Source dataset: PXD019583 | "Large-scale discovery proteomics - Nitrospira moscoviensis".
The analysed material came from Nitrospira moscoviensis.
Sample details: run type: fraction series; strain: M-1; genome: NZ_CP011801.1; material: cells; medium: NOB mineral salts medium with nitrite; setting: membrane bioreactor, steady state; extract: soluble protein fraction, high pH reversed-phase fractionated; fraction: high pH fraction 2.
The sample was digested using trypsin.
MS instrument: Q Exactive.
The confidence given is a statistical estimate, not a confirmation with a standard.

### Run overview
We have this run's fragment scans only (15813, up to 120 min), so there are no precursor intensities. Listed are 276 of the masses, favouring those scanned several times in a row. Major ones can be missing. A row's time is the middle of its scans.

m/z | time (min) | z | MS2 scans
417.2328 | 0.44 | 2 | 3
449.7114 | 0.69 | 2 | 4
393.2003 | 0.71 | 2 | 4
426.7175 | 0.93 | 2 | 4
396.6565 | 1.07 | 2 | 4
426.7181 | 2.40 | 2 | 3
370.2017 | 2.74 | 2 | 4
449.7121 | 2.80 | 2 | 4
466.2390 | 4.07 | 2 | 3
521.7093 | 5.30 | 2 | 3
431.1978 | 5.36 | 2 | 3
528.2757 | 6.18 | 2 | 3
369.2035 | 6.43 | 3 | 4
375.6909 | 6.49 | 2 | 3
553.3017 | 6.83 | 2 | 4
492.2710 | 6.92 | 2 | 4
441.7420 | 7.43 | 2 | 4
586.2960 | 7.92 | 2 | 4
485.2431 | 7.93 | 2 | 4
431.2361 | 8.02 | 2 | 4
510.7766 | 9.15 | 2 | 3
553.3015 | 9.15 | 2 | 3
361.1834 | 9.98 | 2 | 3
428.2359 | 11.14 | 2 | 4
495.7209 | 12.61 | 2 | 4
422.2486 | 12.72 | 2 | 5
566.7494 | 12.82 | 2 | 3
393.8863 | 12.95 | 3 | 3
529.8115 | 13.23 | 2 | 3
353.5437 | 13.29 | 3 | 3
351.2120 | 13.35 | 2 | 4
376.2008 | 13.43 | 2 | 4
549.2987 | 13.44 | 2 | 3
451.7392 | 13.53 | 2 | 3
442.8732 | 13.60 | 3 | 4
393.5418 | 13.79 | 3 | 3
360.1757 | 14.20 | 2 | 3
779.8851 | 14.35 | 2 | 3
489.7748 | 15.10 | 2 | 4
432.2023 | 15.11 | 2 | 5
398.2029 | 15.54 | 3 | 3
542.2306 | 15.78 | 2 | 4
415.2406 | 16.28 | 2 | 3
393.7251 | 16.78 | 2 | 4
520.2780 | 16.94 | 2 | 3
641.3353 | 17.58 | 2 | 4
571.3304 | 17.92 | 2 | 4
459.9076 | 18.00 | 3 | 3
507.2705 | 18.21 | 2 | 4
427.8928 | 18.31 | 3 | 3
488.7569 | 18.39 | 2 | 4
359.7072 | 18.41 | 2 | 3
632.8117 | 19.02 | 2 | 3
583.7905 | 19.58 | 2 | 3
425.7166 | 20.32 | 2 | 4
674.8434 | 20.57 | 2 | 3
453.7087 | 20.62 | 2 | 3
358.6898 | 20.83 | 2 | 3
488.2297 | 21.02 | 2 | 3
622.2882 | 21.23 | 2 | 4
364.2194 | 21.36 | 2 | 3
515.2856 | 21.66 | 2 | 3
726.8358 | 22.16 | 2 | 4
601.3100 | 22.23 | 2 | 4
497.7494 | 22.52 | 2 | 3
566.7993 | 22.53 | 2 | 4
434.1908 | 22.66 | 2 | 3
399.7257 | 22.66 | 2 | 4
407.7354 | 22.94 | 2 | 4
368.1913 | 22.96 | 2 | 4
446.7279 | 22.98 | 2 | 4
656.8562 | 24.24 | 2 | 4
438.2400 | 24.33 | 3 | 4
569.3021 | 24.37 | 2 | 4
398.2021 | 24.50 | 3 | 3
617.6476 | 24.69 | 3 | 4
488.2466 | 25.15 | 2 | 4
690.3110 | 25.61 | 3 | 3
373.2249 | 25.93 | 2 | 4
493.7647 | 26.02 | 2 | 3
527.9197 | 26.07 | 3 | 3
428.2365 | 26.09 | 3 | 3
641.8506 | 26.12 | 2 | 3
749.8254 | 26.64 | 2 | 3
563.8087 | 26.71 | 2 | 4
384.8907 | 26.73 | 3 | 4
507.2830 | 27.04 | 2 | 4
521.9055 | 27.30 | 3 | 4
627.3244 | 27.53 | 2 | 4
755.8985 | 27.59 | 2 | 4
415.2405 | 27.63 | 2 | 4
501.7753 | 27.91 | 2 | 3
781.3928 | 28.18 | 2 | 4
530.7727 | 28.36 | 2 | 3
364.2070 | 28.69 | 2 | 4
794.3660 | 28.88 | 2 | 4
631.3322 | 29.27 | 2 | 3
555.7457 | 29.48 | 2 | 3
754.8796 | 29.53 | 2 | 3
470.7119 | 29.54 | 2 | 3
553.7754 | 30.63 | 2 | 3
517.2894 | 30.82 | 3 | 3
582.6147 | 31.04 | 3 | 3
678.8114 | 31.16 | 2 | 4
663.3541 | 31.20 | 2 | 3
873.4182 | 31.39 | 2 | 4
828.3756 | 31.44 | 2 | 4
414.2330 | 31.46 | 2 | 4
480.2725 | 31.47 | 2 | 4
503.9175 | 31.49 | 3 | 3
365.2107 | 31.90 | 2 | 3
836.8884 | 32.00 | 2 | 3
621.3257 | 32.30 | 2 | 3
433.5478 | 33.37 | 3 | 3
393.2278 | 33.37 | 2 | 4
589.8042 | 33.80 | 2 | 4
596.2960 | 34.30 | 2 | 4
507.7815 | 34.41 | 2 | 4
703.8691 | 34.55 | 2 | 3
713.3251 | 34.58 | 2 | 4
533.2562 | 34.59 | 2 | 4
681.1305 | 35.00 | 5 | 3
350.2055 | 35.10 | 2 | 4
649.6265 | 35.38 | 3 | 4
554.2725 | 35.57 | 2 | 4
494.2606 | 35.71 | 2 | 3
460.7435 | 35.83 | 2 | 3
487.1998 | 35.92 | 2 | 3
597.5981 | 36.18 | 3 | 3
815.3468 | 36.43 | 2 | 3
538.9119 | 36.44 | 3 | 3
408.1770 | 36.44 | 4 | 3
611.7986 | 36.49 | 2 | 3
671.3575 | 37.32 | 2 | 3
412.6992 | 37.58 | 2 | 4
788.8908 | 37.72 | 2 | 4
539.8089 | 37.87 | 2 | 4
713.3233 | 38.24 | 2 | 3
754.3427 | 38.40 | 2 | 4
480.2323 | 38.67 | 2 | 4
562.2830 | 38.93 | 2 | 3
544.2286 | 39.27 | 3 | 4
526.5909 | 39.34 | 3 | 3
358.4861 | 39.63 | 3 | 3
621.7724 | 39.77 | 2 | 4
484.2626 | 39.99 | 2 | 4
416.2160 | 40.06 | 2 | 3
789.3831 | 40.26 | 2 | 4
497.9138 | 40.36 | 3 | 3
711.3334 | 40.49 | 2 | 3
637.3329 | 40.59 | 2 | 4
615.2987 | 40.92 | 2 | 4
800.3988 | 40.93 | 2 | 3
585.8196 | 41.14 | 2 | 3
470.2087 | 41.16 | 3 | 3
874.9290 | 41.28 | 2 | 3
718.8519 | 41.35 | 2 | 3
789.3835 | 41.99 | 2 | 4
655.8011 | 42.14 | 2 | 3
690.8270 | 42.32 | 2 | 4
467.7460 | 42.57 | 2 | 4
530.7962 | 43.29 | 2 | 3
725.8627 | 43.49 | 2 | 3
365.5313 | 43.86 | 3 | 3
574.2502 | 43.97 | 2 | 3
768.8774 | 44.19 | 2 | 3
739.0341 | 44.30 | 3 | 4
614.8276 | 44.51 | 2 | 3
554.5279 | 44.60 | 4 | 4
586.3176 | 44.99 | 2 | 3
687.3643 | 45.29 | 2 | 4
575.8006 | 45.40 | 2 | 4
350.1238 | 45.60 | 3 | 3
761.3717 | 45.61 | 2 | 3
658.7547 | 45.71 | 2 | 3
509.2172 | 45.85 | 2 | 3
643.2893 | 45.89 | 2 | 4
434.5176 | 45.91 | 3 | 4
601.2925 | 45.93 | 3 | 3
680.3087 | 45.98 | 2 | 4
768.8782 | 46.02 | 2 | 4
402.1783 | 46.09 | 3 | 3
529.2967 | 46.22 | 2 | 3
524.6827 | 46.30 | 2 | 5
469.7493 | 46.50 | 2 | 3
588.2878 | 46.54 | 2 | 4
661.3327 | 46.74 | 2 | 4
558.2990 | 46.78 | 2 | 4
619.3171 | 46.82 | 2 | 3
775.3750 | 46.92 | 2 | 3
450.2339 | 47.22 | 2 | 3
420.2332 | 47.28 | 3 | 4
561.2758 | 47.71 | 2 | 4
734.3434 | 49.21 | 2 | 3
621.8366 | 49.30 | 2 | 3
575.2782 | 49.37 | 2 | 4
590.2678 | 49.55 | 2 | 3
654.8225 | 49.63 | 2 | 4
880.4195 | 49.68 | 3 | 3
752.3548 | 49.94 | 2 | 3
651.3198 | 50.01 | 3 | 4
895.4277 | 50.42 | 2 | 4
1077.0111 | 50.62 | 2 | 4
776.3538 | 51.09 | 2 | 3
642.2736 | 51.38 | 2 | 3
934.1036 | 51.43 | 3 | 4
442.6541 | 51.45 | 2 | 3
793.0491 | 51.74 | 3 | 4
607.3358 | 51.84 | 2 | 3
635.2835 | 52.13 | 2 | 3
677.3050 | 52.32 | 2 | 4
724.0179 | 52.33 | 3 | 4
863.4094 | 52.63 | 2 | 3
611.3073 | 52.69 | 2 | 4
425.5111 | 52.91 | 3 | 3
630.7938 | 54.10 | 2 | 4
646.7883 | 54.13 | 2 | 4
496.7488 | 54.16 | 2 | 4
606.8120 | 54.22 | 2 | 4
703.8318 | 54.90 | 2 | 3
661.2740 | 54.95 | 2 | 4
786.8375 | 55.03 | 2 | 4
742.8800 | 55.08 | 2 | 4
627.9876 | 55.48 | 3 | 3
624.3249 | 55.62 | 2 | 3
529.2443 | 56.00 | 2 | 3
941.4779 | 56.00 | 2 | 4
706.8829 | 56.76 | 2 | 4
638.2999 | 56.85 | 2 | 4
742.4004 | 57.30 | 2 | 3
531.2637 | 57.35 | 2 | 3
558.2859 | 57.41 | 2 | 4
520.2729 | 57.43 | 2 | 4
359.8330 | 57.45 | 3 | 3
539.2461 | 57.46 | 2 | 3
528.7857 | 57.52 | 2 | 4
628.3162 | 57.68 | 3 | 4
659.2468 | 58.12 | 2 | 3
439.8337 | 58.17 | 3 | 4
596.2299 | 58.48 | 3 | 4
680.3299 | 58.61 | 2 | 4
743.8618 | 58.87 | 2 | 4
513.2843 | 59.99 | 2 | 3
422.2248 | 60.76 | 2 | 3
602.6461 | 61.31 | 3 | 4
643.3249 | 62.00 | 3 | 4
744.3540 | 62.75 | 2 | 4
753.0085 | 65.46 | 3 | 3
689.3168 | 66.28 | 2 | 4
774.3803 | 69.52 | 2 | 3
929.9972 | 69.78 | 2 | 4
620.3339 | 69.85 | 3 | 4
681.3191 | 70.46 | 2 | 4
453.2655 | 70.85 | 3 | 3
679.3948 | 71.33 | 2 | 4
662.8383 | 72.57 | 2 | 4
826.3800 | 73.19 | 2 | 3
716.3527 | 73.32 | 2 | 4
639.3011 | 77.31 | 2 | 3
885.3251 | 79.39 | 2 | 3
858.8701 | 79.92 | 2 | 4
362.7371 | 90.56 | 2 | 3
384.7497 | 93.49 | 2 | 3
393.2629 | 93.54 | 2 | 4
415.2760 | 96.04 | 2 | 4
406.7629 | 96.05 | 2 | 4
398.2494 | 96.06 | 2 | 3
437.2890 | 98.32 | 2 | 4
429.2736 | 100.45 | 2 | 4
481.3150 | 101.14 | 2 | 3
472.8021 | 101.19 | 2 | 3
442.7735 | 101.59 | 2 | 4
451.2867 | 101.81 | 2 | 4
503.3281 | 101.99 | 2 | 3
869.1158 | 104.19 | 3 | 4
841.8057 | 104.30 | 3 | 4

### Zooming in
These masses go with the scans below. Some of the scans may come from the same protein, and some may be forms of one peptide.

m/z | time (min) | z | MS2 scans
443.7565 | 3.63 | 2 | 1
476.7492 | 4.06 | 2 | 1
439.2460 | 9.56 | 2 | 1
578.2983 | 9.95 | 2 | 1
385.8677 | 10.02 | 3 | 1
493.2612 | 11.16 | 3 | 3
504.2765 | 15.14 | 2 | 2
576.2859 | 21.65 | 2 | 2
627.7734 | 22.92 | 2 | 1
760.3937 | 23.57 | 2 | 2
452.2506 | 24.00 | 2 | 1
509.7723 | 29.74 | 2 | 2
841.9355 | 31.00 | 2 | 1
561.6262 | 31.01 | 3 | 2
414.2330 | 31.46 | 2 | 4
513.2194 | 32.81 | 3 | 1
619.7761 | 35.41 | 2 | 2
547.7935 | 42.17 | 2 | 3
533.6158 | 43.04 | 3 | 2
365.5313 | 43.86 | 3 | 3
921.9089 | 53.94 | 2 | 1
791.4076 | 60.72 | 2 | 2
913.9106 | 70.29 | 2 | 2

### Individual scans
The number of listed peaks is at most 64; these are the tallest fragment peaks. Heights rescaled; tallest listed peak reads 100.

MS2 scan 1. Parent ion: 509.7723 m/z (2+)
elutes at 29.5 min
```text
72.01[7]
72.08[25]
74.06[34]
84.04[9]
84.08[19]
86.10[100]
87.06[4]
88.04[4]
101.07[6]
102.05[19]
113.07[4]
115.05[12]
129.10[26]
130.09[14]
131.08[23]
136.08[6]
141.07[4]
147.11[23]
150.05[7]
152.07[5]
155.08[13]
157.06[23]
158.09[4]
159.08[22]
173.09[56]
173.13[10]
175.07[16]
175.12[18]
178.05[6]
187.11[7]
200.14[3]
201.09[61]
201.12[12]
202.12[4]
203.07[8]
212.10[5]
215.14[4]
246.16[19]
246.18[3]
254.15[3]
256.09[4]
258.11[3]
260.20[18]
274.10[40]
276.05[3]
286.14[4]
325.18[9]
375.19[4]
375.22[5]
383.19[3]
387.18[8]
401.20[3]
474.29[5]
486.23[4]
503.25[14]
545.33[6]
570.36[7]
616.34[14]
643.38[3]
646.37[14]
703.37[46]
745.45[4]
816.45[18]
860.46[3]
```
Candidates: {"TGDVTAVDLK": "99%"}
Protein: Thioredoxin reductase (trxB, A0A0K2G8Z8)
Identified fragments:
| m/z | ion |
|---|---|
| 72.08 | immonium V |
| 74.06 | a1 |
| 84.08 | immonium K-NH3 |
| 86.10 | immonium L/I |
| 88.04 | immonium D |
| 129.10 | y1-H2O |
| 130.09 | y1-NH3 |
| 131.08 | a2 |
| 141.07 | b2-H2O |
| 147.11 | y1 |
| 159.08 | b2 |
| 256.09 | b3-H2O |
| 260.20 | y2 |
| 274.10 | b3 |
| 286.14 | internal AVD |
| 375.22 | y3 |
| 387.18 | internal DVTA |
| 474.29 | y4 |
| 545.33 | y5 |
| 646.37 | y6 |
| 745.45 | y7 |
| 860.46 | y8 |
Looks chimeric with: AEISLQEAR (2+), giving y1 175.12, b2 201.09, y2 246.16, y3 375.19, b4 401.20, y4 503.25, y5 616.34, y6 703.37, y7 816.45

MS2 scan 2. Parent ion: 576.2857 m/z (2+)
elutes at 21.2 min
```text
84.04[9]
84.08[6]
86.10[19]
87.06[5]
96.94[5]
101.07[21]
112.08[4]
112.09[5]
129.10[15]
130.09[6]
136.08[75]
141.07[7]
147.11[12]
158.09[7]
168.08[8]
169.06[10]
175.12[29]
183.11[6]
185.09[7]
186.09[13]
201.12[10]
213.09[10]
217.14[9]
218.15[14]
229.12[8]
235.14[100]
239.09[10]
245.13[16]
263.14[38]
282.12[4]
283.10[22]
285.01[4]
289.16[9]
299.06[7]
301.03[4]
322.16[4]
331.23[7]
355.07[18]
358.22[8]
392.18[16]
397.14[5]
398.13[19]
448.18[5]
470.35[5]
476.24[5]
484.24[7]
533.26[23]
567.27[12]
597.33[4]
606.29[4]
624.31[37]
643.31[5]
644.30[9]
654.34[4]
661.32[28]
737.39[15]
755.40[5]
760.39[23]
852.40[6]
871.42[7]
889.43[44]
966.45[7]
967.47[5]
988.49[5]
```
Candidates: {"YVEVQGTAER": "99%"}
Protein: Ribonuclease PH (rph, A0A0K2GCU8)
Identified fragments:
| m/z | ion |
|---|---|
| 84.04 | immonium E-H2O |
| 101.07 | immonium Q |
| 112.09 | immonium R-NH3 |
| 136.08 | immonium Y |
| 158.09 | y1-NH3 |
| 175.12 | y1 |
| 186.09 | internal QG |
| 201.12 | internal VE-CO |
| 229.12 | internal VE |
| 235.14 | a2 |
| 245.13 | b2-H2O |
| 263.14 | b2 |
| 322.16 | y6-H2O 2+ |
| 392.18 | b3 |
| 476.24 | y4 |
| 533.26 | y5 |
| 643.31 | y6-H2O |
| 644.30 | y6-NH3 |
| 661.32 | y6 |
| 760.39 | y7 |
| 871.42 | y8-H2O |
| 889.43 | y8 |
| 988.49 | y9 |

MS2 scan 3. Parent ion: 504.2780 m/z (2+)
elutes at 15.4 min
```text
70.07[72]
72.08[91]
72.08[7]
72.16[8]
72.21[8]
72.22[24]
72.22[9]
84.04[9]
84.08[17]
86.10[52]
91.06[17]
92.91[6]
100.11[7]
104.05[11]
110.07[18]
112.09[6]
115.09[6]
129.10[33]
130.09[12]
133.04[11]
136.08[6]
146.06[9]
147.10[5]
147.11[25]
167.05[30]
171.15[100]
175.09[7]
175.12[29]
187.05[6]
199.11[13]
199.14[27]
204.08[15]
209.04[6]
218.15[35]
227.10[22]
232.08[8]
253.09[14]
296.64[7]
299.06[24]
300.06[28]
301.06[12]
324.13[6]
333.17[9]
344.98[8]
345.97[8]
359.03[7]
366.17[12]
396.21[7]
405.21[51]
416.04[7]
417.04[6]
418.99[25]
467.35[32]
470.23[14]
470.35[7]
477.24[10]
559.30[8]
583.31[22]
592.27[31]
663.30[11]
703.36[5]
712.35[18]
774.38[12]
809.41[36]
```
Candidates: {"VVPELHDAK": "99%"}
Protein: CRISPR-associated protein, Cas6-related (cas6, A0A0K2GAP6)
Identified fragments:
| m/z | ion |
|---|---|
| 70.07 | immonium P |
| 72.08 | immonium V |
| 84.04 | immonium E-H2O |
| 84.08 | immonium K-NH3 |
| 86.10 | immonium L/I |
| 110.07 | immonium H |
| 129.10 | y1-H2O |
| 130.09 | y1-NH3 |
| 147.11 | y1 |
| 171.15 | a2 |
| 199.11 | internal PE-CO |
| 199.14 | b2 |
| 218.15 | y2 |
| 227.10 | internal PE |
| 253.09 | internal HD |
| 324.13 | internal HDA |
| 333.17 | y3 |
| 366.17 | internal LHD |
| 396.21 | y7-H2O 2+ |
| 405.21 | y7 2+ |
| 470.23 | y4 |
| 477.24 | internal PELH |
| 583.31 | y5 |
| 592.27 | internal PELHD |
| 663.30 | internal PELHDA |
| 712.35 | y6 |
| 809.41 | y7 |

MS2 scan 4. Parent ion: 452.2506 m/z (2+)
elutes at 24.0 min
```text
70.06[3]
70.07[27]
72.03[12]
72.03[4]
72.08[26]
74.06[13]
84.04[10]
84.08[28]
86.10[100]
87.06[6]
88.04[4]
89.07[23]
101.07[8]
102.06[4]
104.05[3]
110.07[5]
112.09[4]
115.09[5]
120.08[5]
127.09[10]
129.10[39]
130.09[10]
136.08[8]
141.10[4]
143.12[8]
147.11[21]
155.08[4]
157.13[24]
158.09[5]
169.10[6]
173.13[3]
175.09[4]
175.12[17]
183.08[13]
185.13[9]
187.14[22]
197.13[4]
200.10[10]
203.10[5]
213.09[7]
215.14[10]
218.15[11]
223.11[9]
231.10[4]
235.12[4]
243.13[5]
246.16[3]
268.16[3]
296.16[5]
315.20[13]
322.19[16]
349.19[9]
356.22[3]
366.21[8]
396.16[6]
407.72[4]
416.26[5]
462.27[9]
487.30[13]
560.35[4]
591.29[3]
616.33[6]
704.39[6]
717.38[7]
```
Candidates: {"AQEILMAK": "99%"}
Protein: Serine-glyoxylate transaminase (sgaA, A0A0K2GGS4)
Identified fragments:
| m/z | ion |
|---|---|
| 84.04 | immonium E-H2O |
| 84.08 | immonium K-NH3 |
| 86.10 | immonium L/I |
| 101.07 | immonium Q |
| 102.06 | immonium E |
| 104.05 | immonium M |
| 129.10 | y1-H2O |
| 130.09 | y1-NH3 |
| 147.11 | y1 |
| 183.08 | b2-NH3 |
| 200.10 | b2 |
| 218.15 | y2 |
| 349.19 | y3 |
| 356.22 | internal EIL |
| 407.72 | y7-H2O 2+ |
| 462.27 | y4 |
| 704.39 | y6 |

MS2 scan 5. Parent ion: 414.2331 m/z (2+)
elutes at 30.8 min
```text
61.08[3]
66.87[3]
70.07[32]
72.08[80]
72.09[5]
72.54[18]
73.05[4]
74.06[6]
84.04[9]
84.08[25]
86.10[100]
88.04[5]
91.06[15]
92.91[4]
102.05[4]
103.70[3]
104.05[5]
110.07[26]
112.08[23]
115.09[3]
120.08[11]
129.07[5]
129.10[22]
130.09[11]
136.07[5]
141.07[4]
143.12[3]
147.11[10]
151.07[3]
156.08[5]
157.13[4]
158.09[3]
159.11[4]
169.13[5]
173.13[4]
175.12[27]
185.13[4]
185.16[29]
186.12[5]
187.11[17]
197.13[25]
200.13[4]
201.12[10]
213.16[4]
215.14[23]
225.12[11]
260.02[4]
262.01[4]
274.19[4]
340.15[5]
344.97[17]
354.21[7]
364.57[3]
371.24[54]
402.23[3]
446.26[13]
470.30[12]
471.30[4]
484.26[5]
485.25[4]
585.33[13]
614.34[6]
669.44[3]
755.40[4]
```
Candidates: {"ELDVPVR": "98%"}
Protein: Glycogen synthase (glgA, A0A0K2GFS6)
Identified fragments:
| m/z | ion |
|---|---|
| 70.07 | immonium P |
| 72.08 | immonium V |
| 84.04 | immonium E-H2O |
| 86.10 | immonium L/I |
| 88.04 | immonium D |
| 102.05 | a1 |
| 158.09 | y1-NH3 |
| 169.13 | internal VP-CO |
| 175.12 | y1 |
| 197.13 | internal VP |
| 215.14 | a2 |
| 225.12 | b2-H2O |
| 274.19 | y2 |
| 340.15 | b3-H2O |
| 354.21 | y3-NH3 |
| 371.24 | y3 |
| 470.30 | y4 |
| 585.33 | y5 |

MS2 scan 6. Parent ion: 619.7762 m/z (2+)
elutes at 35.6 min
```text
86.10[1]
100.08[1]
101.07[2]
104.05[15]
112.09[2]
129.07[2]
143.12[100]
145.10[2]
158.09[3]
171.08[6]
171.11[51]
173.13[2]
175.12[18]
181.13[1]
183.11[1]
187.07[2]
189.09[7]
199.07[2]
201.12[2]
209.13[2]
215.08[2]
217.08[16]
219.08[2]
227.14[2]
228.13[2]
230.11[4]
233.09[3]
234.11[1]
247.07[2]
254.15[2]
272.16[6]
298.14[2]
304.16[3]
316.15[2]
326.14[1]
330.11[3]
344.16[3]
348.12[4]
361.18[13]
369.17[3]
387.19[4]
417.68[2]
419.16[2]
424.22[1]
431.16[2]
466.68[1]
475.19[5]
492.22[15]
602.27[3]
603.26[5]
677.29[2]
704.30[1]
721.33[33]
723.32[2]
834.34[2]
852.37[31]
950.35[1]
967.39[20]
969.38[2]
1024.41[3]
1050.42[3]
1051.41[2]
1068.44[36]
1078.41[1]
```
Candidates: {"AVTDMTQMGER": "99%"}
Protein: Ribonuclease PH (rph, A0A0K2GCU8)
Identified fragments:
| m/z | ion |
|---|---|
| 101.07 | immonium Q |
| 104.05 | immonium M |
| 112.09 | immonium R-NH3 |
| 143.12 | a2 |
| 158.09 | y1-NH3 |
| 171.11 | b2 |
| 173.13 | internal VT-CO |
| 175.12 | y1 |
| 183.11 | internal VT-H2O |
| 187.07 | internal GE |
| 189.09 | internal TD-CO |
| 199.07 | internal TD-H2O |
| 201.12 | internal VT |
| 215.08 | internal MT-H2O |
| 217.08 | internal TD |
| 219.08 | internal DM-CO |
| 230.11 | internal TQ |
| 233.09 | internal MT |
| 247.07 | internal DM |
| 254.15 | b3-H2O |
| 272.16 | b3 |
| 298.14 | internal VTD-H2O |
| 304.16 | y2 |
| 316.15 | internal VTD |
| 330.11 | internal TDM-H2O |
| 344.16 | y3-NH3 |
| 348.12 | internal TDM |
| 361.18 | y3 |
| 369.17 | b4-H2O |
| 387.19 | b4 |
| 417.68 | y7-H2O 2+ |
| 475.19 | y4-NH3 |
| 492.22 | y4 |
| 602.27 | y5-H2O |
| 603.26 | y5-NH3 |
| 704.30 | y6-NH3 |
| 721.33 | y6 |
| 852.37 | y7 |
| 967.39 | y8 |
| 1050.42 | y9-H2O |
| 1051.41 | y9-NH3 |
| 1068.44 | y9 |

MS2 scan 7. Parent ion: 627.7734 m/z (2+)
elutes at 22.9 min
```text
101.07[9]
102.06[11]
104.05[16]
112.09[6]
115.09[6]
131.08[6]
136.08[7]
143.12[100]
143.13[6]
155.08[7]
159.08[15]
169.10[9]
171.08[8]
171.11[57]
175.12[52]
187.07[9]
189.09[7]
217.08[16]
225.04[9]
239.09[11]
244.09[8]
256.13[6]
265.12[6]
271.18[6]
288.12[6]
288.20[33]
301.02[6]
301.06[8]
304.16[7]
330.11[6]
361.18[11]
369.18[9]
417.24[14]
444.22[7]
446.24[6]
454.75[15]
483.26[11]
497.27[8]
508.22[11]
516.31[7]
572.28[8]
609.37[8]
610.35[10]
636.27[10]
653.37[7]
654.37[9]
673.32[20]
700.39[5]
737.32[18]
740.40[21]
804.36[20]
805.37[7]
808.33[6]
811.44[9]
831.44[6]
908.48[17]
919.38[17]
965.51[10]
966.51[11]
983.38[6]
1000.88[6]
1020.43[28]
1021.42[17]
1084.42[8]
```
Against scan 6, the neutral mass is about 15.99 Da heavier. Shared peaks include scan 6's b2, y1, y2 and y3. Shifted by that mass: that scan's y4 to 508.22, y6 to 737.32, y8 to 983.38.
Candidates: {"AVTDMTQM[Oxidation]GER": "99%"}
Protein: Ribonuclease PH (rph, A0A0K2GCU8)
Identified fragments:
| m/z | ion |
|---|---|
| 101.07 | immonium Q |
| 102.06 | immonium E |
| 104.05 | immonium M |
| 112.09 | immonium R-NH3 |
| 143.12 | a2 |
| 171.11 | b2 |
| 175.12 | y1 |
| 304.16 | y2 |
| 361.18 | y3 |
| 369.18 | b4-H2O |
| 508.22 | y4 |
| 572.28 | y5-CH4SO |
| 636.27 | y5 |
| 673.32 | y6-CH4SO |
| 737.32 | y6 |
| 983.38 | y8 |
| 1020.43 | y9-CH4SO |

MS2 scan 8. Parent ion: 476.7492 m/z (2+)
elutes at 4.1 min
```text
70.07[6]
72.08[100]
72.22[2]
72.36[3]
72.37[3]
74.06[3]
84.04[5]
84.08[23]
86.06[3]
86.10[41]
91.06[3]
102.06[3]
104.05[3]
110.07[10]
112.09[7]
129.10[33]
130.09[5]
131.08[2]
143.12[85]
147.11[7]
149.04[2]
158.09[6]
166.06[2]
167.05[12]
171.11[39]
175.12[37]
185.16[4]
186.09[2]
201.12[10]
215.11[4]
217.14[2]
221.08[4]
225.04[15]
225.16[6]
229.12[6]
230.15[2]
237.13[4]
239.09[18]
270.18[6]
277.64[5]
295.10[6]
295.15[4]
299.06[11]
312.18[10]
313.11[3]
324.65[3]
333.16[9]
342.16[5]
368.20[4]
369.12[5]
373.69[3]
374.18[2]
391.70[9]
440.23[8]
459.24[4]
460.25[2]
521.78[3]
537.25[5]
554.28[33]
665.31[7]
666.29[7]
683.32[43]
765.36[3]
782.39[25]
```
Candidates: {"GLVENQHR": "99%"}
Protein: Putative Tol-Pal system protein YbgF (Modular protein) (NITMOv2_3694, A0A0K2GGL8)
Identified fragments:
| m/z | ion |
|---|---|
| 72.08 | immonium V |
| 84.04 | immonium E-H2O |
| 86.10 | immonium L/I |
| 102.06 | immonium E |
| 110.07 | immonium H |
| 112.09 | immonium R-NH3 |
| 143.12 | a2 |
| 158.09 | y1-NH3 |
| 171.11 | b2 |
| 175.12 | y1 |
| 201.12 | internal VE-CO |
| 229.12 | internal VE |
| 270.18 | b3 |
| 277.64 | y4 2+ |
| 295.15 | y2-NH3 |
| 312.18 | y2 |
| 333.16 | y5-H2O 2+ |
| 342.16 | y5 2+ |
| 391.70 | y6 2+ |
| 440.23 | y3 |
| 537.25 | y4-NH3 |
| 554.28 | y4 |
| 665.31 | y5-H2O |
| 666.29 | y5-NH3 |
| 683.32 | y5 |
| 765.36 | y6-NH3 |
| 782.39 | y6 |

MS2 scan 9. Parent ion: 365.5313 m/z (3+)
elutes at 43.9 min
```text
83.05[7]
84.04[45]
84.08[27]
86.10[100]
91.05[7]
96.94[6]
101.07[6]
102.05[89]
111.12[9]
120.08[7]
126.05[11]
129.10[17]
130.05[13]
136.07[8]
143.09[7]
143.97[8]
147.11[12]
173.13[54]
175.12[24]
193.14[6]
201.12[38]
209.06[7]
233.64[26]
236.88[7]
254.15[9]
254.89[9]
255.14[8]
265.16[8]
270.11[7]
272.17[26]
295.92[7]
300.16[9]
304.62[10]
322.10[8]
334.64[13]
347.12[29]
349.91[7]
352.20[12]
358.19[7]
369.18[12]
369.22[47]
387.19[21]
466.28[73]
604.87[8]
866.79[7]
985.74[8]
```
Candidates: {"SLADLEPPPR": "99%"}
Protein: Transcriptional regulator, LuxR family (NITMOv2_4457, A0A0K2GIR6)
Identified fragments:
| m/z | ion |
|---|---|
| 84.04 | immonium E-H2O |
| 86.10 | immonium L/I |
| 102.05 | immonium E |
| 173.13 | a2 |
| 175.12 | y1 |
| 201.12 | b2 |
| 233.64 | y4 2+ |
| 254.15 | b3-H2O |
| 255.14 | y2-NH3 |
| 272.17 | y2 |
| 352.20 | y3-NH3 |
| 369.18 | b4-H2O |
| 369.22 | y3 |
| 387.19 | b4 |
| 466.28 | y4 |

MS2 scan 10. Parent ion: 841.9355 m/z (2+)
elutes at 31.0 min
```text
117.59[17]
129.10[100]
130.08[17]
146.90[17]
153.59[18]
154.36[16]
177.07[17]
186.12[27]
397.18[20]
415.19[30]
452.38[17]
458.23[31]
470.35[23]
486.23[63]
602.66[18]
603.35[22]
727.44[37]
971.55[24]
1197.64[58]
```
Candidates: {"DGGKGAPEPTAVQSLQK": "90%"}
Protein: Outer membrane lipoprotein BamD-like domain-containing protein (NITMOv2_2231, A0A0K2GDF4)
Identified fragments:
| m/z | ion |
|---|---|
| 129.10 | y1-H2O |
| 130.08 | y1-NH3 |
| 186.12 | internal GK |
| 397.18 | b5-H2O |
| 415.19 | b5 |
| 486.23 | b6 |
| 603.35 | y5 |
| 971.55 | y9 |
| 1197.64 | y11 |

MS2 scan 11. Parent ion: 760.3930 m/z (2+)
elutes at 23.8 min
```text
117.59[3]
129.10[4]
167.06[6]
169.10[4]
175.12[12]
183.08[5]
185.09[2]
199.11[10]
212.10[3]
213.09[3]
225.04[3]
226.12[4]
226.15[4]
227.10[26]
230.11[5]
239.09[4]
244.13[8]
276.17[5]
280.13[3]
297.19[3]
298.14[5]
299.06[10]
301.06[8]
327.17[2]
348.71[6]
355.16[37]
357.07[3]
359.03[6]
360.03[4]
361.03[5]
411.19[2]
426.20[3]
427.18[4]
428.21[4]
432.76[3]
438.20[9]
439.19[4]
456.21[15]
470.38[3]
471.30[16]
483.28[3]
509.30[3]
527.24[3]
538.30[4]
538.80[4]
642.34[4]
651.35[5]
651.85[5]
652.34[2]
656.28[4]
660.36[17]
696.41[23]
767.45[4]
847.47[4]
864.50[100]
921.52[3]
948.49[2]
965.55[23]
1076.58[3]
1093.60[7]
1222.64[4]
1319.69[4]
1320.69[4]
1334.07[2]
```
Candidates: {"[Acetyl]-SAPEQTPAPQPAKR": "99%"}
Protein: Chlorite dismutase (cld2, A0A0K2GDB5)
Identified fragments:
| m/z | ion |
|---|---|
| 169.10 | internal AP |
| 175.12 | y1 |
| 183.08 | b2-H2O |
| 199.11 | internal TP |
| 212.10 | internal QT-H2O |
| 226.12 | internal PQ |
| 227.10 | internal PE |
| 230.11 | internal QT |
| 280.13 | b3-H2O |
| 297.19 | internal PAK |
| 298.14 | b3 |
| 327.17 | internal QTP |
| 355.16 | internal PEQ |
| 426.20 | internal APEQ |
| 427.18 | b4 |
| 432.76 | y8 2+ |
| 456.21 | internal PEQT |
| 471.30 | y4 |
| 483.28 | y9 2+ |
| 538.30 | y10-H2O 2+ |
| 538.80 | y10-NH3 2+ |
| 651.35 | y12-H2O 2+ |
| 651.85 | y12-NH3 2+ |
| 656.28 | b6 |
| 660.36 | y12 2+ |
| 696.41 | y6 |
| 767.45 | y7 |
| 847.47 | y8-NH3 |
| 864.50 | y8 |
| 965.55 | y9 |
| 1076.58 | y10-NH3 |
| 1093.60 | y10 |
| 1222.64 | y11 |
| 1319.69 | y12 |
| 1320.69 | y12 M+1 |

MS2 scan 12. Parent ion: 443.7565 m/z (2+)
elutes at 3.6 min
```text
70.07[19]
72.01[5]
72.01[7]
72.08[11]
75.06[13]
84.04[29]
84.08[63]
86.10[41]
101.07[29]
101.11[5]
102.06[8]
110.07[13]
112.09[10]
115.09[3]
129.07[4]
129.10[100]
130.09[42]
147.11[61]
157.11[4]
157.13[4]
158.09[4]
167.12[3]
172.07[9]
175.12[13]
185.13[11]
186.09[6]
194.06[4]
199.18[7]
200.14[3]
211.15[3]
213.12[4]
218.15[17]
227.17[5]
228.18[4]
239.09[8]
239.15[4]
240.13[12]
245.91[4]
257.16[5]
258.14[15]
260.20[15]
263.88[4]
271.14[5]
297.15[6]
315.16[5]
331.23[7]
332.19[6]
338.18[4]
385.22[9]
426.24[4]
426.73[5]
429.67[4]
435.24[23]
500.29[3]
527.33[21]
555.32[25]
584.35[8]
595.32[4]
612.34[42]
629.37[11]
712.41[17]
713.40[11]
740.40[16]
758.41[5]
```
Candidates: {"RVEGLGQK": "98%"}
Protein: Putative Tol-Pal system protein YbgF (Modular protein) (NITMOv2_3694, A0A0K2GGL8)
Identified fragments:
| m/z | ion |
|---|---|
| 72.08 | immonium V |
| 84.04 | immonium E-H2O |
| 84.08 | immonium K-NH3 |
| 86.10 | immonium L/I |
| 101.07 | immonium Q |
| 101.11 | immonium K |
| 102.06 | immonium E |
| 112.09 | immonium R-NH3 |
| 129.10 | y1-H2O |
| 130.09 | y1-NH3 |
| 147.11 | y1 |
| 228.18 | a2 |
| 239.15 | b2-NH3 |
| 257.16 | y2-H2O |
| 258.14 | y2-NH3 |
| 315.16 | y3-NH3 |
| 332.19 | y3 |
| 385.22 | b3 |
| 435.24 | parent-NH3 2+ |
| 527.33 | a5 |
| 555.32 | b5 |
| 584.35 | a6 |
| 595.32 | b6-NH3 |
| 612.34 | b6 |
| 712.41 | a7 |
| 740.40 | b7 |

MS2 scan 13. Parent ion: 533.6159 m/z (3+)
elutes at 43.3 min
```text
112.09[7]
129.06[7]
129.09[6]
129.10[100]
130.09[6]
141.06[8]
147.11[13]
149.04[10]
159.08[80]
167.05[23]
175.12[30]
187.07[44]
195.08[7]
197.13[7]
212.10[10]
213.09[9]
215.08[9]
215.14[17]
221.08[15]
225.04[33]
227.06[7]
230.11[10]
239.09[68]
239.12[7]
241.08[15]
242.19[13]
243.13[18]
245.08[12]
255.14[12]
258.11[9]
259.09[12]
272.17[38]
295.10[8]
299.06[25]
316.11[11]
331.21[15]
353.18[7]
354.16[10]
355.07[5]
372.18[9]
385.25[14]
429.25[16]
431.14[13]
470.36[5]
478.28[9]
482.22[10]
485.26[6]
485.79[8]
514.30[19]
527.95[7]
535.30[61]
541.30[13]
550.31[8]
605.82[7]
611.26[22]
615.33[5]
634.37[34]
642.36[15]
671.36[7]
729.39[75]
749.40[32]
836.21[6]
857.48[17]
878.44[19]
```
Candidates: {"QELEELKSQEIPR": "99%"}
Protein: Putative Tol-Pal system protein YbgF (Modular protein) (NITMOv2_3694, A0A0K2GGL8)
Identified fragments:
| m/z | ion |
|---|---|
| 112.09 | immonium R-NH3 |
| 175.12 | y1 |
| 230.11 | a2 |
| 241.08 | b2-NH3 |
| 255.14 | y2-NH3 |
| 258.11 | b2 |
| 272.17 | y2 |
| 353.18 | b3-H2O |
| 354.16 | b3-NH3 |
| 372.18 | internal ELE |
| 385.25 | y3 |
| 429.25 | y7 2+ |
| 482.22 | b4-H2O |
| 485.26 | internal LEEL |
| 485.79 | y8 2+ |
| 514.30 | y4 |
| 541.30 | y9-H2O 2+ |
| 550.31 | y9 2+ |
| 605.82 | y10-H2O 2+ |
| 611.26 | b5-H2O |
| 642.36 | y5 |
| 729.39 | y6 |
| 857.48 | y7 |

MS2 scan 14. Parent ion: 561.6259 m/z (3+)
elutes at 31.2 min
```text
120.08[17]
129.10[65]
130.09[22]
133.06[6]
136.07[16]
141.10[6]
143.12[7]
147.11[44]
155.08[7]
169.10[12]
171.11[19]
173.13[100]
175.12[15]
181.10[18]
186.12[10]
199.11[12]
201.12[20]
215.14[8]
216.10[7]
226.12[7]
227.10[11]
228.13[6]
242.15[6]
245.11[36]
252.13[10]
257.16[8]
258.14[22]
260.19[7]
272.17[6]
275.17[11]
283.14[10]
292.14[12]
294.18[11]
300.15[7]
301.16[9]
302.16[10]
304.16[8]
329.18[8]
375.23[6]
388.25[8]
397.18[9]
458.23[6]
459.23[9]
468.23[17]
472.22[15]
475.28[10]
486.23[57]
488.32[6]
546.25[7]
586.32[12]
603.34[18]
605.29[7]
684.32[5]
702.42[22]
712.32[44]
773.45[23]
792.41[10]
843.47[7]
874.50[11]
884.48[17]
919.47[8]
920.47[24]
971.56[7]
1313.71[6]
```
Same neutral mass as scan 10, in a different charge state and at about the same time. Shared peaks include that scan's b6, y5 and y9.
Candidates: {"DGGKGAPEPTAVQSLQK": "99%"}
Protein: Outer membrane lipoprotein BamD-like domain-containing protein (NITMOv2_2231, A0A0K2GDF4)
Identified fragments:
| m/z | ion |
|---|---|
| 129.10 | y1-H2O |
| 130.09 | y1-NH3 |
| 147.11 | y1 |
| 226.12 | internal GAP |
| 257.16 | y2-H2O |
| 258.14 | y2-NH3 |
| 275.17 | y2 |
| 283.14 | b7-H2O 2+ |
| 292.14 | b7 2+ |
| 329.18 | internal QSL |
| 388.25 | y3 |
| 397.18 | b5-H2O |
| 458.23 | a6 |
| 475.28 | y4 |
| 486.23 | b6 |
| 586.32 | y5-NH3 |
| 603.34 | y5 |
| 684.32 | a8 |
| 702.42 | y6 |
| 712.32 | b8 |
| 773.45 | y7 |
| 874.50 | y8 |
| 971.56 | y9 |

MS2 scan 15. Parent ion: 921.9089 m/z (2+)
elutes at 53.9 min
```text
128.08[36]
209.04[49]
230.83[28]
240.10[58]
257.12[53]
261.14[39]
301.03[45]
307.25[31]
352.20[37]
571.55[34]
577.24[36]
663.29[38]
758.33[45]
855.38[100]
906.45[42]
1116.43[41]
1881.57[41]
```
Candidates: {"QQLEDM[Oxidation]LNPHDSSALE": "90%"}
Protein: PilZ domain-containing protein (NITMOv2_1315, A0A0K2G9W6)
Identified fragments:
| m/z | ion |
|---|---|
| 240.10 | b2-NH3 |
| 257.12 | b2 |
| 261.14 | y2 |
| 352.20 | b3-H2O |
| 758.33 | y7 |
| 855.38 | y8 |

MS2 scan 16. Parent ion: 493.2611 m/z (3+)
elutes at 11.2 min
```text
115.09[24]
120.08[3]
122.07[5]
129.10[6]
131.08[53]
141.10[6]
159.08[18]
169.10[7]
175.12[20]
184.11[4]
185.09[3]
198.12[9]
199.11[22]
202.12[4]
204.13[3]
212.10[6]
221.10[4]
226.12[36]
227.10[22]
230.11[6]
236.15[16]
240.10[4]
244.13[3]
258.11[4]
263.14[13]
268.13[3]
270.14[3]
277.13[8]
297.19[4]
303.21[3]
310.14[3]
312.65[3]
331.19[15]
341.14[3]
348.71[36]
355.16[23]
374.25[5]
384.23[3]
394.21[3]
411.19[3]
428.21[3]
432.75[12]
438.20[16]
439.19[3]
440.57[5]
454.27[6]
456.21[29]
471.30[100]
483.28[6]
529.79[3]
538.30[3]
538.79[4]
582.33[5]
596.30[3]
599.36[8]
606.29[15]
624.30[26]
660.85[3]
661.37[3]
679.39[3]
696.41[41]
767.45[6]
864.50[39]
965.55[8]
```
Relative to scan 11, the neutral mass is about 42.01 Da lighter. Recurring here: scan 11's y1, y4, y6, y7, y8, y8 2+, y9 and y9 2+.
Candidates: {"SAPEQTPAPQPAKR": "99%"}
Protein: Chlorite dismutase (cld2, A0A0K2GDB5)
Identified fragments:
| m/z | ion |
|---|---|
| 131.08 | a2 |
| 141.10 | internal AP-CO |
| 159.08 | b2 |
| 169.10 | internal AP |
| 175.12 | y1 |
| 198.12 | internal PQ-CO |
| 199.11 | internal TP |
| 202.12 | internal QT-CO |
| 212.10 | internal QT-H2O |
| 226.12 | internal PQ |
| 227.10 | internal PE |
| 230.11 | internal QT |
| 236.15 | y4 2+ |
| 240.10 | internal EQ-H2O |
| 258.11 | internal EQ |
| 270.14 | internal TPA |
| 297.19 | internal PAK |
| 303.21 | y2 |
| 348.71 | y6 2+ |
| 355.16 | internal PEQ |
| 374.25 | y3 |
| 384.23 | y7 2+ |
| 394.21 | internal PAPQ |
| 432.75 | y8 2+ |
| 440.57 | y12 3+ |
| 454.27 | y4-NH3 |
| 456.21 | internal PEQT |
| 471.30 | y4 |
| 483.28 | y9 2+ |
| 538.30 | y10-H2O 2+ |
| 538.79 | y10-NH3 2+ |
| 582.33 | y5-NH3 |
| 599.36 | y5 |
| 624.30 | internal PEQTPA |
| 679.39 | y6-NH3 |
| 696.41 | y6 |
| 767.45 | y7 |
| 864.50 | y8 |
| 965.55 | y9 |

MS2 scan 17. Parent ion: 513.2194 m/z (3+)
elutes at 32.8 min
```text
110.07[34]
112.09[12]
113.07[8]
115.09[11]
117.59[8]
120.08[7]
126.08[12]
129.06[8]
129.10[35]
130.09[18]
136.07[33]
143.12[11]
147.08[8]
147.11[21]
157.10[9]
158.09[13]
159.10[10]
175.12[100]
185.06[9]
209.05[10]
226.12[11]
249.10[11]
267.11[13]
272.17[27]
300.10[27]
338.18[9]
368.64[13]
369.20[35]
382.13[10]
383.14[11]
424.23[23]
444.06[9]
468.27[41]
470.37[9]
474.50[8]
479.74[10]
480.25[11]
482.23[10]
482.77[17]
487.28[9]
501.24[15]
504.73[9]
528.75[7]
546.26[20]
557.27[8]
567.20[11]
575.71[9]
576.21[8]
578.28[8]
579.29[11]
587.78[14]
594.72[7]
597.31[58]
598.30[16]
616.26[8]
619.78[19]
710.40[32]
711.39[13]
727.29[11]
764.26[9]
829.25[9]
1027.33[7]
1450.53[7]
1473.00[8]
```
Candidates: {"[Gln->pyro-Glu]-QGMM[Oxidation]DEHIEVGHR": "99%"}
Protein: Chlorite dismutase (cld2, A0A0K2GDB5)
Identified fragments:
| m/z | ion |
|---|---|
| 110.07 | immonium H |
| 112.09 | immonium R-NH3 |
| 129.10 | internal VG-CO |
| 157.10 | internal VG |
| 158.09 | y1-NH3 |
| 175.12 | y1 |
| 249.10 | internal EH-H2O |
| 267.11 | internal EH |
| 300.10 | b3 |
| 369.20 | y3 |
| 382.13 | internal DEH |
| 383.14 | b4-CH4SO |
| 424.23 | y7 2+ |
| 468.27 | y4 |
| 479.74 | y8-H2O 2+ |
| 546.26 | y9 2+ |
| 579.29 | y5-H2O |
| 587.78 | y10-CH4SO 2+ |
| 597.31 | y5 |
| 619.78 | y10 2+ |
| 710.40 | y6 |
| 764.26 | b7-CH4SO |

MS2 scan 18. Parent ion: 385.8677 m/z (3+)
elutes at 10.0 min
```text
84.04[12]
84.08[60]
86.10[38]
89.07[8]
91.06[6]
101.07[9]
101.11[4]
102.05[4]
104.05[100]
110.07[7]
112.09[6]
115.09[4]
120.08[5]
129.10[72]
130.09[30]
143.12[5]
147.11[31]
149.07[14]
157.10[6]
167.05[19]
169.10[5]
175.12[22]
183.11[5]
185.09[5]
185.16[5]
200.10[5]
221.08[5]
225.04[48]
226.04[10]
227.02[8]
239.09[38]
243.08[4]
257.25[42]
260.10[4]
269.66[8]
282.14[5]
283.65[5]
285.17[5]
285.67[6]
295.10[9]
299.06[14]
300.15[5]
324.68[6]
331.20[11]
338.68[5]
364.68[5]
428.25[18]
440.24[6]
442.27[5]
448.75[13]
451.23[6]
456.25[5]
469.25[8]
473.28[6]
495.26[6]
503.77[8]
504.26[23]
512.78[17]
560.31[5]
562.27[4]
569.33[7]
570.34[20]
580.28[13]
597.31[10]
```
Candidates: {"MQQRPSPPSK": "99%"}
Protein: Putative Tol-Pal system protein YbgF (Modular protein) (NITMOv2_3694, A0A0K2GGL8)
Identified fragments:
| m/z | ion |
|---|---|
| 84.04 | immonium Q-NH3 |
| 84.08 | immonium K-NH3 |
| 101.07 | immonium Q |
| 101.11 | immonium K |
| 104.05 | immonium M |
| 112.09 | immonium R-NH3 |
| 129.10 | y1-H2O |
| 130.09 | y1-NH3 |
| 147.11 | y1 |
| 157.10 | y3-H2O 2+ |
| 243.08 | b2-NH3 |
| 260.10 | b2 |
| 282.14 | internal PSP |
| 331.20 | y3 |
| 364.68 | b6 2+ |
| 428.25 | y4 |
| 440.24 | y8-NH3 2+ |
| 448.75 | y8 2+ |
| 469.25 | internal QRPS |
| 503.77 | y9-H2O 2+ |
| 504.26 | y9-NH3 2+ |
| 512.78 | y9 2+ |

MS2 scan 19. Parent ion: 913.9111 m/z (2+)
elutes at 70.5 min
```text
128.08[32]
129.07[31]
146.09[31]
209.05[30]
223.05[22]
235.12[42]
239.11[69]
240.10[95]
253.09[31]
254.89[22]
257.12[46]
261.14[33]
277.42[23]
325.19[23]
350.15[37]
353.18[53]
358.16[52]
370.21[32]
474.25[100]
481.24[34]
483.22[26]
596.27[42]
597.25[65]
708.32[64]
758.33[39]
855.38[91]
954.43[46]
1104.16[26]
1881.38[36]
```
Relative to scan 15, this peptide measures about 16.00 Da lighter. Shared peaks include that scan's b2, y2, y7 and y8.
Candidates: {"QQLEDMLNPHDSSALE": "90%"}
Protein: PilZ domain-containing protein (NITMOv2_1315, A0A0K2G9W6)
Identified fragments:
| m/z | ion |
|---|---|
| 235.12 | internal PH |
| 239.11 | b2-H2O |
| 240.10 | b2-NH3 |
| 253.09 | internal HD |
| 257.12 | b2 |
| 261.14 | y2 |
| 325.19 | internal LNP |
| 350.15 | internal PHD |
| 353.18 | b3-NH3 |
| 358.16 | internal LED |
| 370.21 | b3 |
| 481.24 | b4-H2O |
| 596.27 | b5-H2O |
| 597.25 | b5-NH3 |
| 758.33 | y7 |
| 855.38 | y8 |
| 954.43 | b8-H2O |

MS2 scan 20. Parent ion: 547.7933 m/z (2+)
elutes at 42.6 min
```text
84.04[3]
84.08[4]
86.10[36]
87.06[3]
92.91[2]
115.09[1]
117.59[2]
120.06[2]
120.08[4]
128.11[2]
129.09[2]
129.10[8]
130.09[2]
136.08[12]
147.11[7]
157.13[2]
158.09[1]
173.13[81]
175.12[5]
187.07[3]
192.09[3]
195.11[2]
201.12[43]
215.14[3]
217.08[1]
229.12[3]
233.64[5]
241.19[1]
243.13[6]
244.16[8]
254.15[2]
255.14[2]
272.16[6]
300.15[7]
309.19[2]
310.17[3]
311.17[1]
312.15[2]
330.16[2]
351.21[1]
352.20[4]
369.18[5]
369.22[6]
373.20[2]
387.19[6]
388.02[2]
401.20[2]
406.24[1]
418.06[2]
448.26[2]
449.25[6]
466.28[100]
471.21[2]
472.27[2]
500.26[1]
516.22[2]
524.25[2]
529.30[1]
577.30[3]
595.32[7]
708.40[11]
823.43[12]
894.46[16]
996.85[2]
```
Same neutral mass as scan 9, in a different charge state. The peaks in common include scan 9's b2, b4, y1, y3 and y4.
Candidates: {"SLADLEPPPR": "99%"}
Protein: Transcriptional regulator, LuxR family (NITMOv2_4457, A0A0K2GIR6)
Identified fragments:
| m/z | ion |
|---|---|
| 84.04 | immonium E-H2O |
| 86.10 | immonium L/I |
| 158.09 | y1-NH3 |
| 173.13 | a2 |
| 175.12 | y1 |
| 187.07 | internal AD |
| 195.11 | internal PP |
| 201.12 | b2 |
| 215.14 | internal LE-CO |
| 229.12 | internal DL |
| 243.13 | internal LE |
| 244.16 | a3 |
| 254.15 | b3-H2O |
| 255.14 | y2-NH3 |
| 300.15 | internal LAD |
| 352.20 | y3-NH3 |
| 369.18 | b4-H2O |
| 369.22 | y3 |
| 387.19 | b4 |
| 448.26 | y4-H2O |
| 449.25 | y4-NH3 |
| 466.28 | y4 |
| 472.27 | a5 |
| 500.26 | b5 |
| 577.30 | y5-H2O |
| 595.32 | y5 |
| 708.40 | y6 |
| 894.46 | y8 |

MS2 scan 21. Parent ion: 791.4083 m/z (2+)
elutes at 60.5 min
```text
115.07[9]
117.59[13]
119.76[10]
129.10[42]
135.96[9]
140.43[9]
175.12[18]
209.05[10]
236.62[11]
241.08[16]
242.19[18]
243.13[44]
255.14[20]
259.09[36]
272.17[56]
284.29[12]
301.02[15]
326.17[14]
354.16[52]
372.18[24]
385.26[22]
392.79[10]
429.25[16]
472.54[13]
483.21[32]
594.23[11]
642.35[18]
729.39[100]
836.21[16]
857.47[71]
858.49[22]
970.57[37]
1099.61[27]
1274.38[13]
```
Compared with scan 13, this peptide measures about 17.02 Da lighter. Recurring here: that scan's y1, y2, y3, y5, y6, y7 and y7 2+. Shifted by that mass: scan 13's b2 to 241.08.
Candidates: {"[Gln->pyro-Glu]-QELEELKSQEIPR": "99%"}
Protein: Putative Tol-Pal system protein YbgF (Modular protein) (NITMOv2_3694, A0A0K2GGL8)
Identified fragments:
| m/z | ion |
|---|---|
| 175.12 | y1 |
| 241.08 | b2 |
| 242.19 | internal LK |
| 243.13 | internal EL |
| 255.14 | y2-NH3 |
| 259.09 | internal EE |
| 272.17 | y2 |
| 326.17 | a3 |
| 354.16 | b3 |
| 372.18 | internal ELE |
| 385.26 | y3 |
| 429.25 | y7 2+ |
| 483.21 | b4 |
| 594.23 | b5-H2O |
| 642.35 | y5 |
| 729.39 | y6 |
| 857.47 | y7 |
| 970.57 | y8 |
| 1099.61 | y9 |

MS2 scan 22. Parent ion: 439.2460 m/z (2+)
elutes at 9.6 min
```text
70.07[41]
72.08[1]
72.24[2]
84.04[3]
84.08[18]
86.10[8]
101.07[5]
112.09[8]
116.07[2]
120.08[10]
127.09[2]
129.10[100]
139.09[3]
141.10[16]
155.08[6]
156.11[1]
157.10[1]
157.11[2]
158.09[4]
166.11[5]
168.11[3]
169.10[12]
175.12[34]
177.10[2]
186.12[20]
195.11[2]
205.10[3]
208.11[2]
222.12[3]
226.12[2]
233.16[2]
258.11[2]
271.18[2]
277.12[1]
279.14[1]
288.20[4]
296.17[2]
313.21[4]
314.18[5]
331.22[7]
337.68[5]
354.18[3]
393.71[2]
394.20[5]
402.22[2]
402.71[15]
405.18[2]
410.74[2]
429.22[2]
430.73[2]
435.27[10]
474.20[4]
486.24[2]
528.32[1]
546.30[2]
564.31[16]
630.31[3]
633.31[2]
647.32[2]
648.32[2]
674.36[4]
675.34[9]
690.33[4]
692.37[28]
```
Candidates: {"GKQEFIR": "99%"}
Protein: Chlorite dismutase (cld2, A0A0K2GDB5)
Identified fragments:
| m/z | ion |
|---|---|
| 84.04 | immonium E-H2O |
| 84.08 | immonium K-NH3 |
| 86.10 | immonium L/I |
| 101.07 | immonium Q |
| 112.09 | immonium R-NH3 |
| 120.08 | immonium F |
| 157.11 | y1-H2O |
| 158.09 | y1-NH3 |
| 168.11 | b2-H2O |
| 169.10 | b2-NH3 |
| 175.12 | y1 |
| 186.12 | b2 |
| 271.18 | y2-NH3 |
| 288.20 | y2 |
| 296.17 | b3-H2O |
| 314.18 | b3 |
| 337.68 | y5-H2O 2+ |
| 402.22 | y6-NH3 2+ |
| 405.18 | internal QEF |
| 410.74 | y6 2+ |
| 430.73 | parent-NH3 2+ |
| 435.27 | y3 |
| 546.30 | y4-H2O |
| 564.31 | y4 |
| 674.36 | y5-H2O |
| 675.34 | y5-NH3 |
| 692.37 | y5 |

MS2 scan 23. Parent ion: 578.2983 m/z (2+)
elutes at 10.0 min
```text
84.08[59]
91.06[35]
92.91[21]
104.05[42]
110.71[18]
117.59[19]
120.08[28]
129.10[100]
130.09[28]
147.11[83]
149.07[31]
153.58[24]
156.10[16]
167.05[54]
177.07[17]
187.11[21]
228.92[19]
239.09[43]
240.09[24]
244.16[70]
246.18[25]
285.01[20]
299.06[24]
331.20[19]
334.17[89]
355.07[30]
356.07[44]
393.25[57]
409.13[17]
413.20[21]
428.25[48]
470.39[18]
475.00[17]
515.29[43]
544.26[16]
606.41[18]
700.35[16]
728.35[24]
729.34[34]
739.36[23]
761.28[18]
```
The same neutral mass as scan 18, at another charge and at about the same time. Recurring here: that scan's y1, y3 and y4.
Candidates: {"MQQRPSPPSK": "98%"}
Protein: Putative Tol-Pal system protein YbgF (Modular protein) (NITMOv2_3694, A0A0K2GGL8)
Identified fragments:
| m/z | ion |
|---|---|
| 84.08 | immonium K-NH3 |
| 104.05 | immonium M |
| 129.10 | y1-H2O |
| 130.09 | y1-NH3 |
| 147.11 | y1 |
| 331.20 | y3 |
| 413.20 | b7 2+ |
| 428.25 | y4 |
| 544.26 | b4 |
| 700.35 | a6 |
| 728.35 | b6 |

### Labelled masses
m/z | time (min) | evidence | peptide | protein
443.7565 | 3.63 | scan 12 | RVEGLGQK | Putative Tol-Pal system protein YbgF (Modular protein) (A0A0K2GGL8)
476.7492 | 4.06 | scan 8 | GLVENQHR | Putative Tol-Pal system protein YbgF (Modular protein) (A0A0K2GGL8)
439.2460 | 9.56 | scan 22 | GKQEFIR | cld2
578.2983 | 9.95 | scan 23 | MQQRPSPPSK | Putative Tol-Pal system protein YbgF (Modular protein) (A0A0K2GGL8)
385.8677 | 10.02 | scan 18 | MQQRPSPPSK | Putative Tol-Pal system protein YbgF (Modular protein) (A0A0K2GGL8)
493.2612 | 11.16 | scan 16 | SAPEQTPAPQPAKR | cld2
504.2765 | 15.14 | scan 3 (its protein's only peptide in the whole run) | VVPELHDAK | cas6 (rests on one peptide)
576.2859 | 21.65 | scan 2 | YVEVQGTAER | rph
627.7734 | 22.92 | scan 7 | AVTDMTQM[Oxidation]GER | rph
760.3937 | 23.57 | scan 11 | [Acetyl]-SAPEQTPAPQPAKR | cld2
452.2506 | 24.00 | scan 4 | AQEILMAK | sgaA
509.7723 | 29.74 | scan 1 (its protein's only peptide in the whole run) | TGDVTAVDLK | trxB (rests on one peptide)
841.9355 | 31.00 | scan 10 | DGGKGAPEPTAVQSLQK | Outer membrane lipoprotein BamD-like domain-containing protein (A0A0K2GDF4)
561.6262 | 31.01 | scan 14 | DGGKGAPEPTAVQSLQK | Outer membrane lipoprotein BamD-like domain-containing protein (A0A0K2GDF4)
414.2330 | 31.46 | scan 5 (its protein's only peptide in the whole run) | ELDVPVR | glgA (rests on one peptide)
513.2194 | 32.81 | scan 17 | [Gln->pyro-Glu]-QGMM[Oxidation]DEHIEVGHR | cld2
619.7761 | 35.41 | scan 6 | AVTDMTQMGER | rph
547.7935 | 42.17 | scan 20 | SLADLEPPPR | Transcriptional regulator, LuxR family (A0A0K2GIR6)
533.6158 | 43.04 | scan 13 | QELEELKSQEIPR | Putative Tol-Pal system protein YbgF (Modular protein) (A0A0K2GGL8)
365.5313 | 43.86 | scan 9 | SLADLEPPPR | Transcriptional regulator, LuxR family (A0A0K2GIR6)
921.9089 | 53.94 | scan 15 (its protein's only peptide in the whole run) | QQLEDM[Oxidation]LNPHDSSALE | PilZ domain-containing protein (A0A0K2G9W6) (rests on one peptide)
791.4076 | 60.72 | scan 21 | [Gln->pyro-Glu]-QELEELKSQEIPR | Putative Tol-Pal system protein YbgF (Modular protein) (A0A0K2GGL8)
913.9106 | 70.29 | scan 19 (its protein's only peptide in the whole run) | QQLEDMLNPHDSSALE | PilZ domain-containing protein (A0A0K2G9W6) (rests on one peptide)

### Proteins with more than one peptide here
- Scans 2, 6 and 7: 2 peptides of Ribonuclease PH (rph, A0A0K2GCU8). These scans cover residues 107-117 and 204-213 of its 247 residues.
- Scans 8, 12, 13, 18, 21 and 23: 4 peptides of Putative Tol-Pal system protein YbgF (Modular protein) (NITMOv2_3694, A0A0K2GGL8). These scans cover residues 69-81, 193-200, 303-310 and 336-345 of its 529 residues.
- Scans 11, 16, 17 and 22: 3 peptides of Chlorite dismutase (cld2, A0A0K2GDB5). These scans cover residues 2-15, 40-46 and 158-170 of its 240 residues.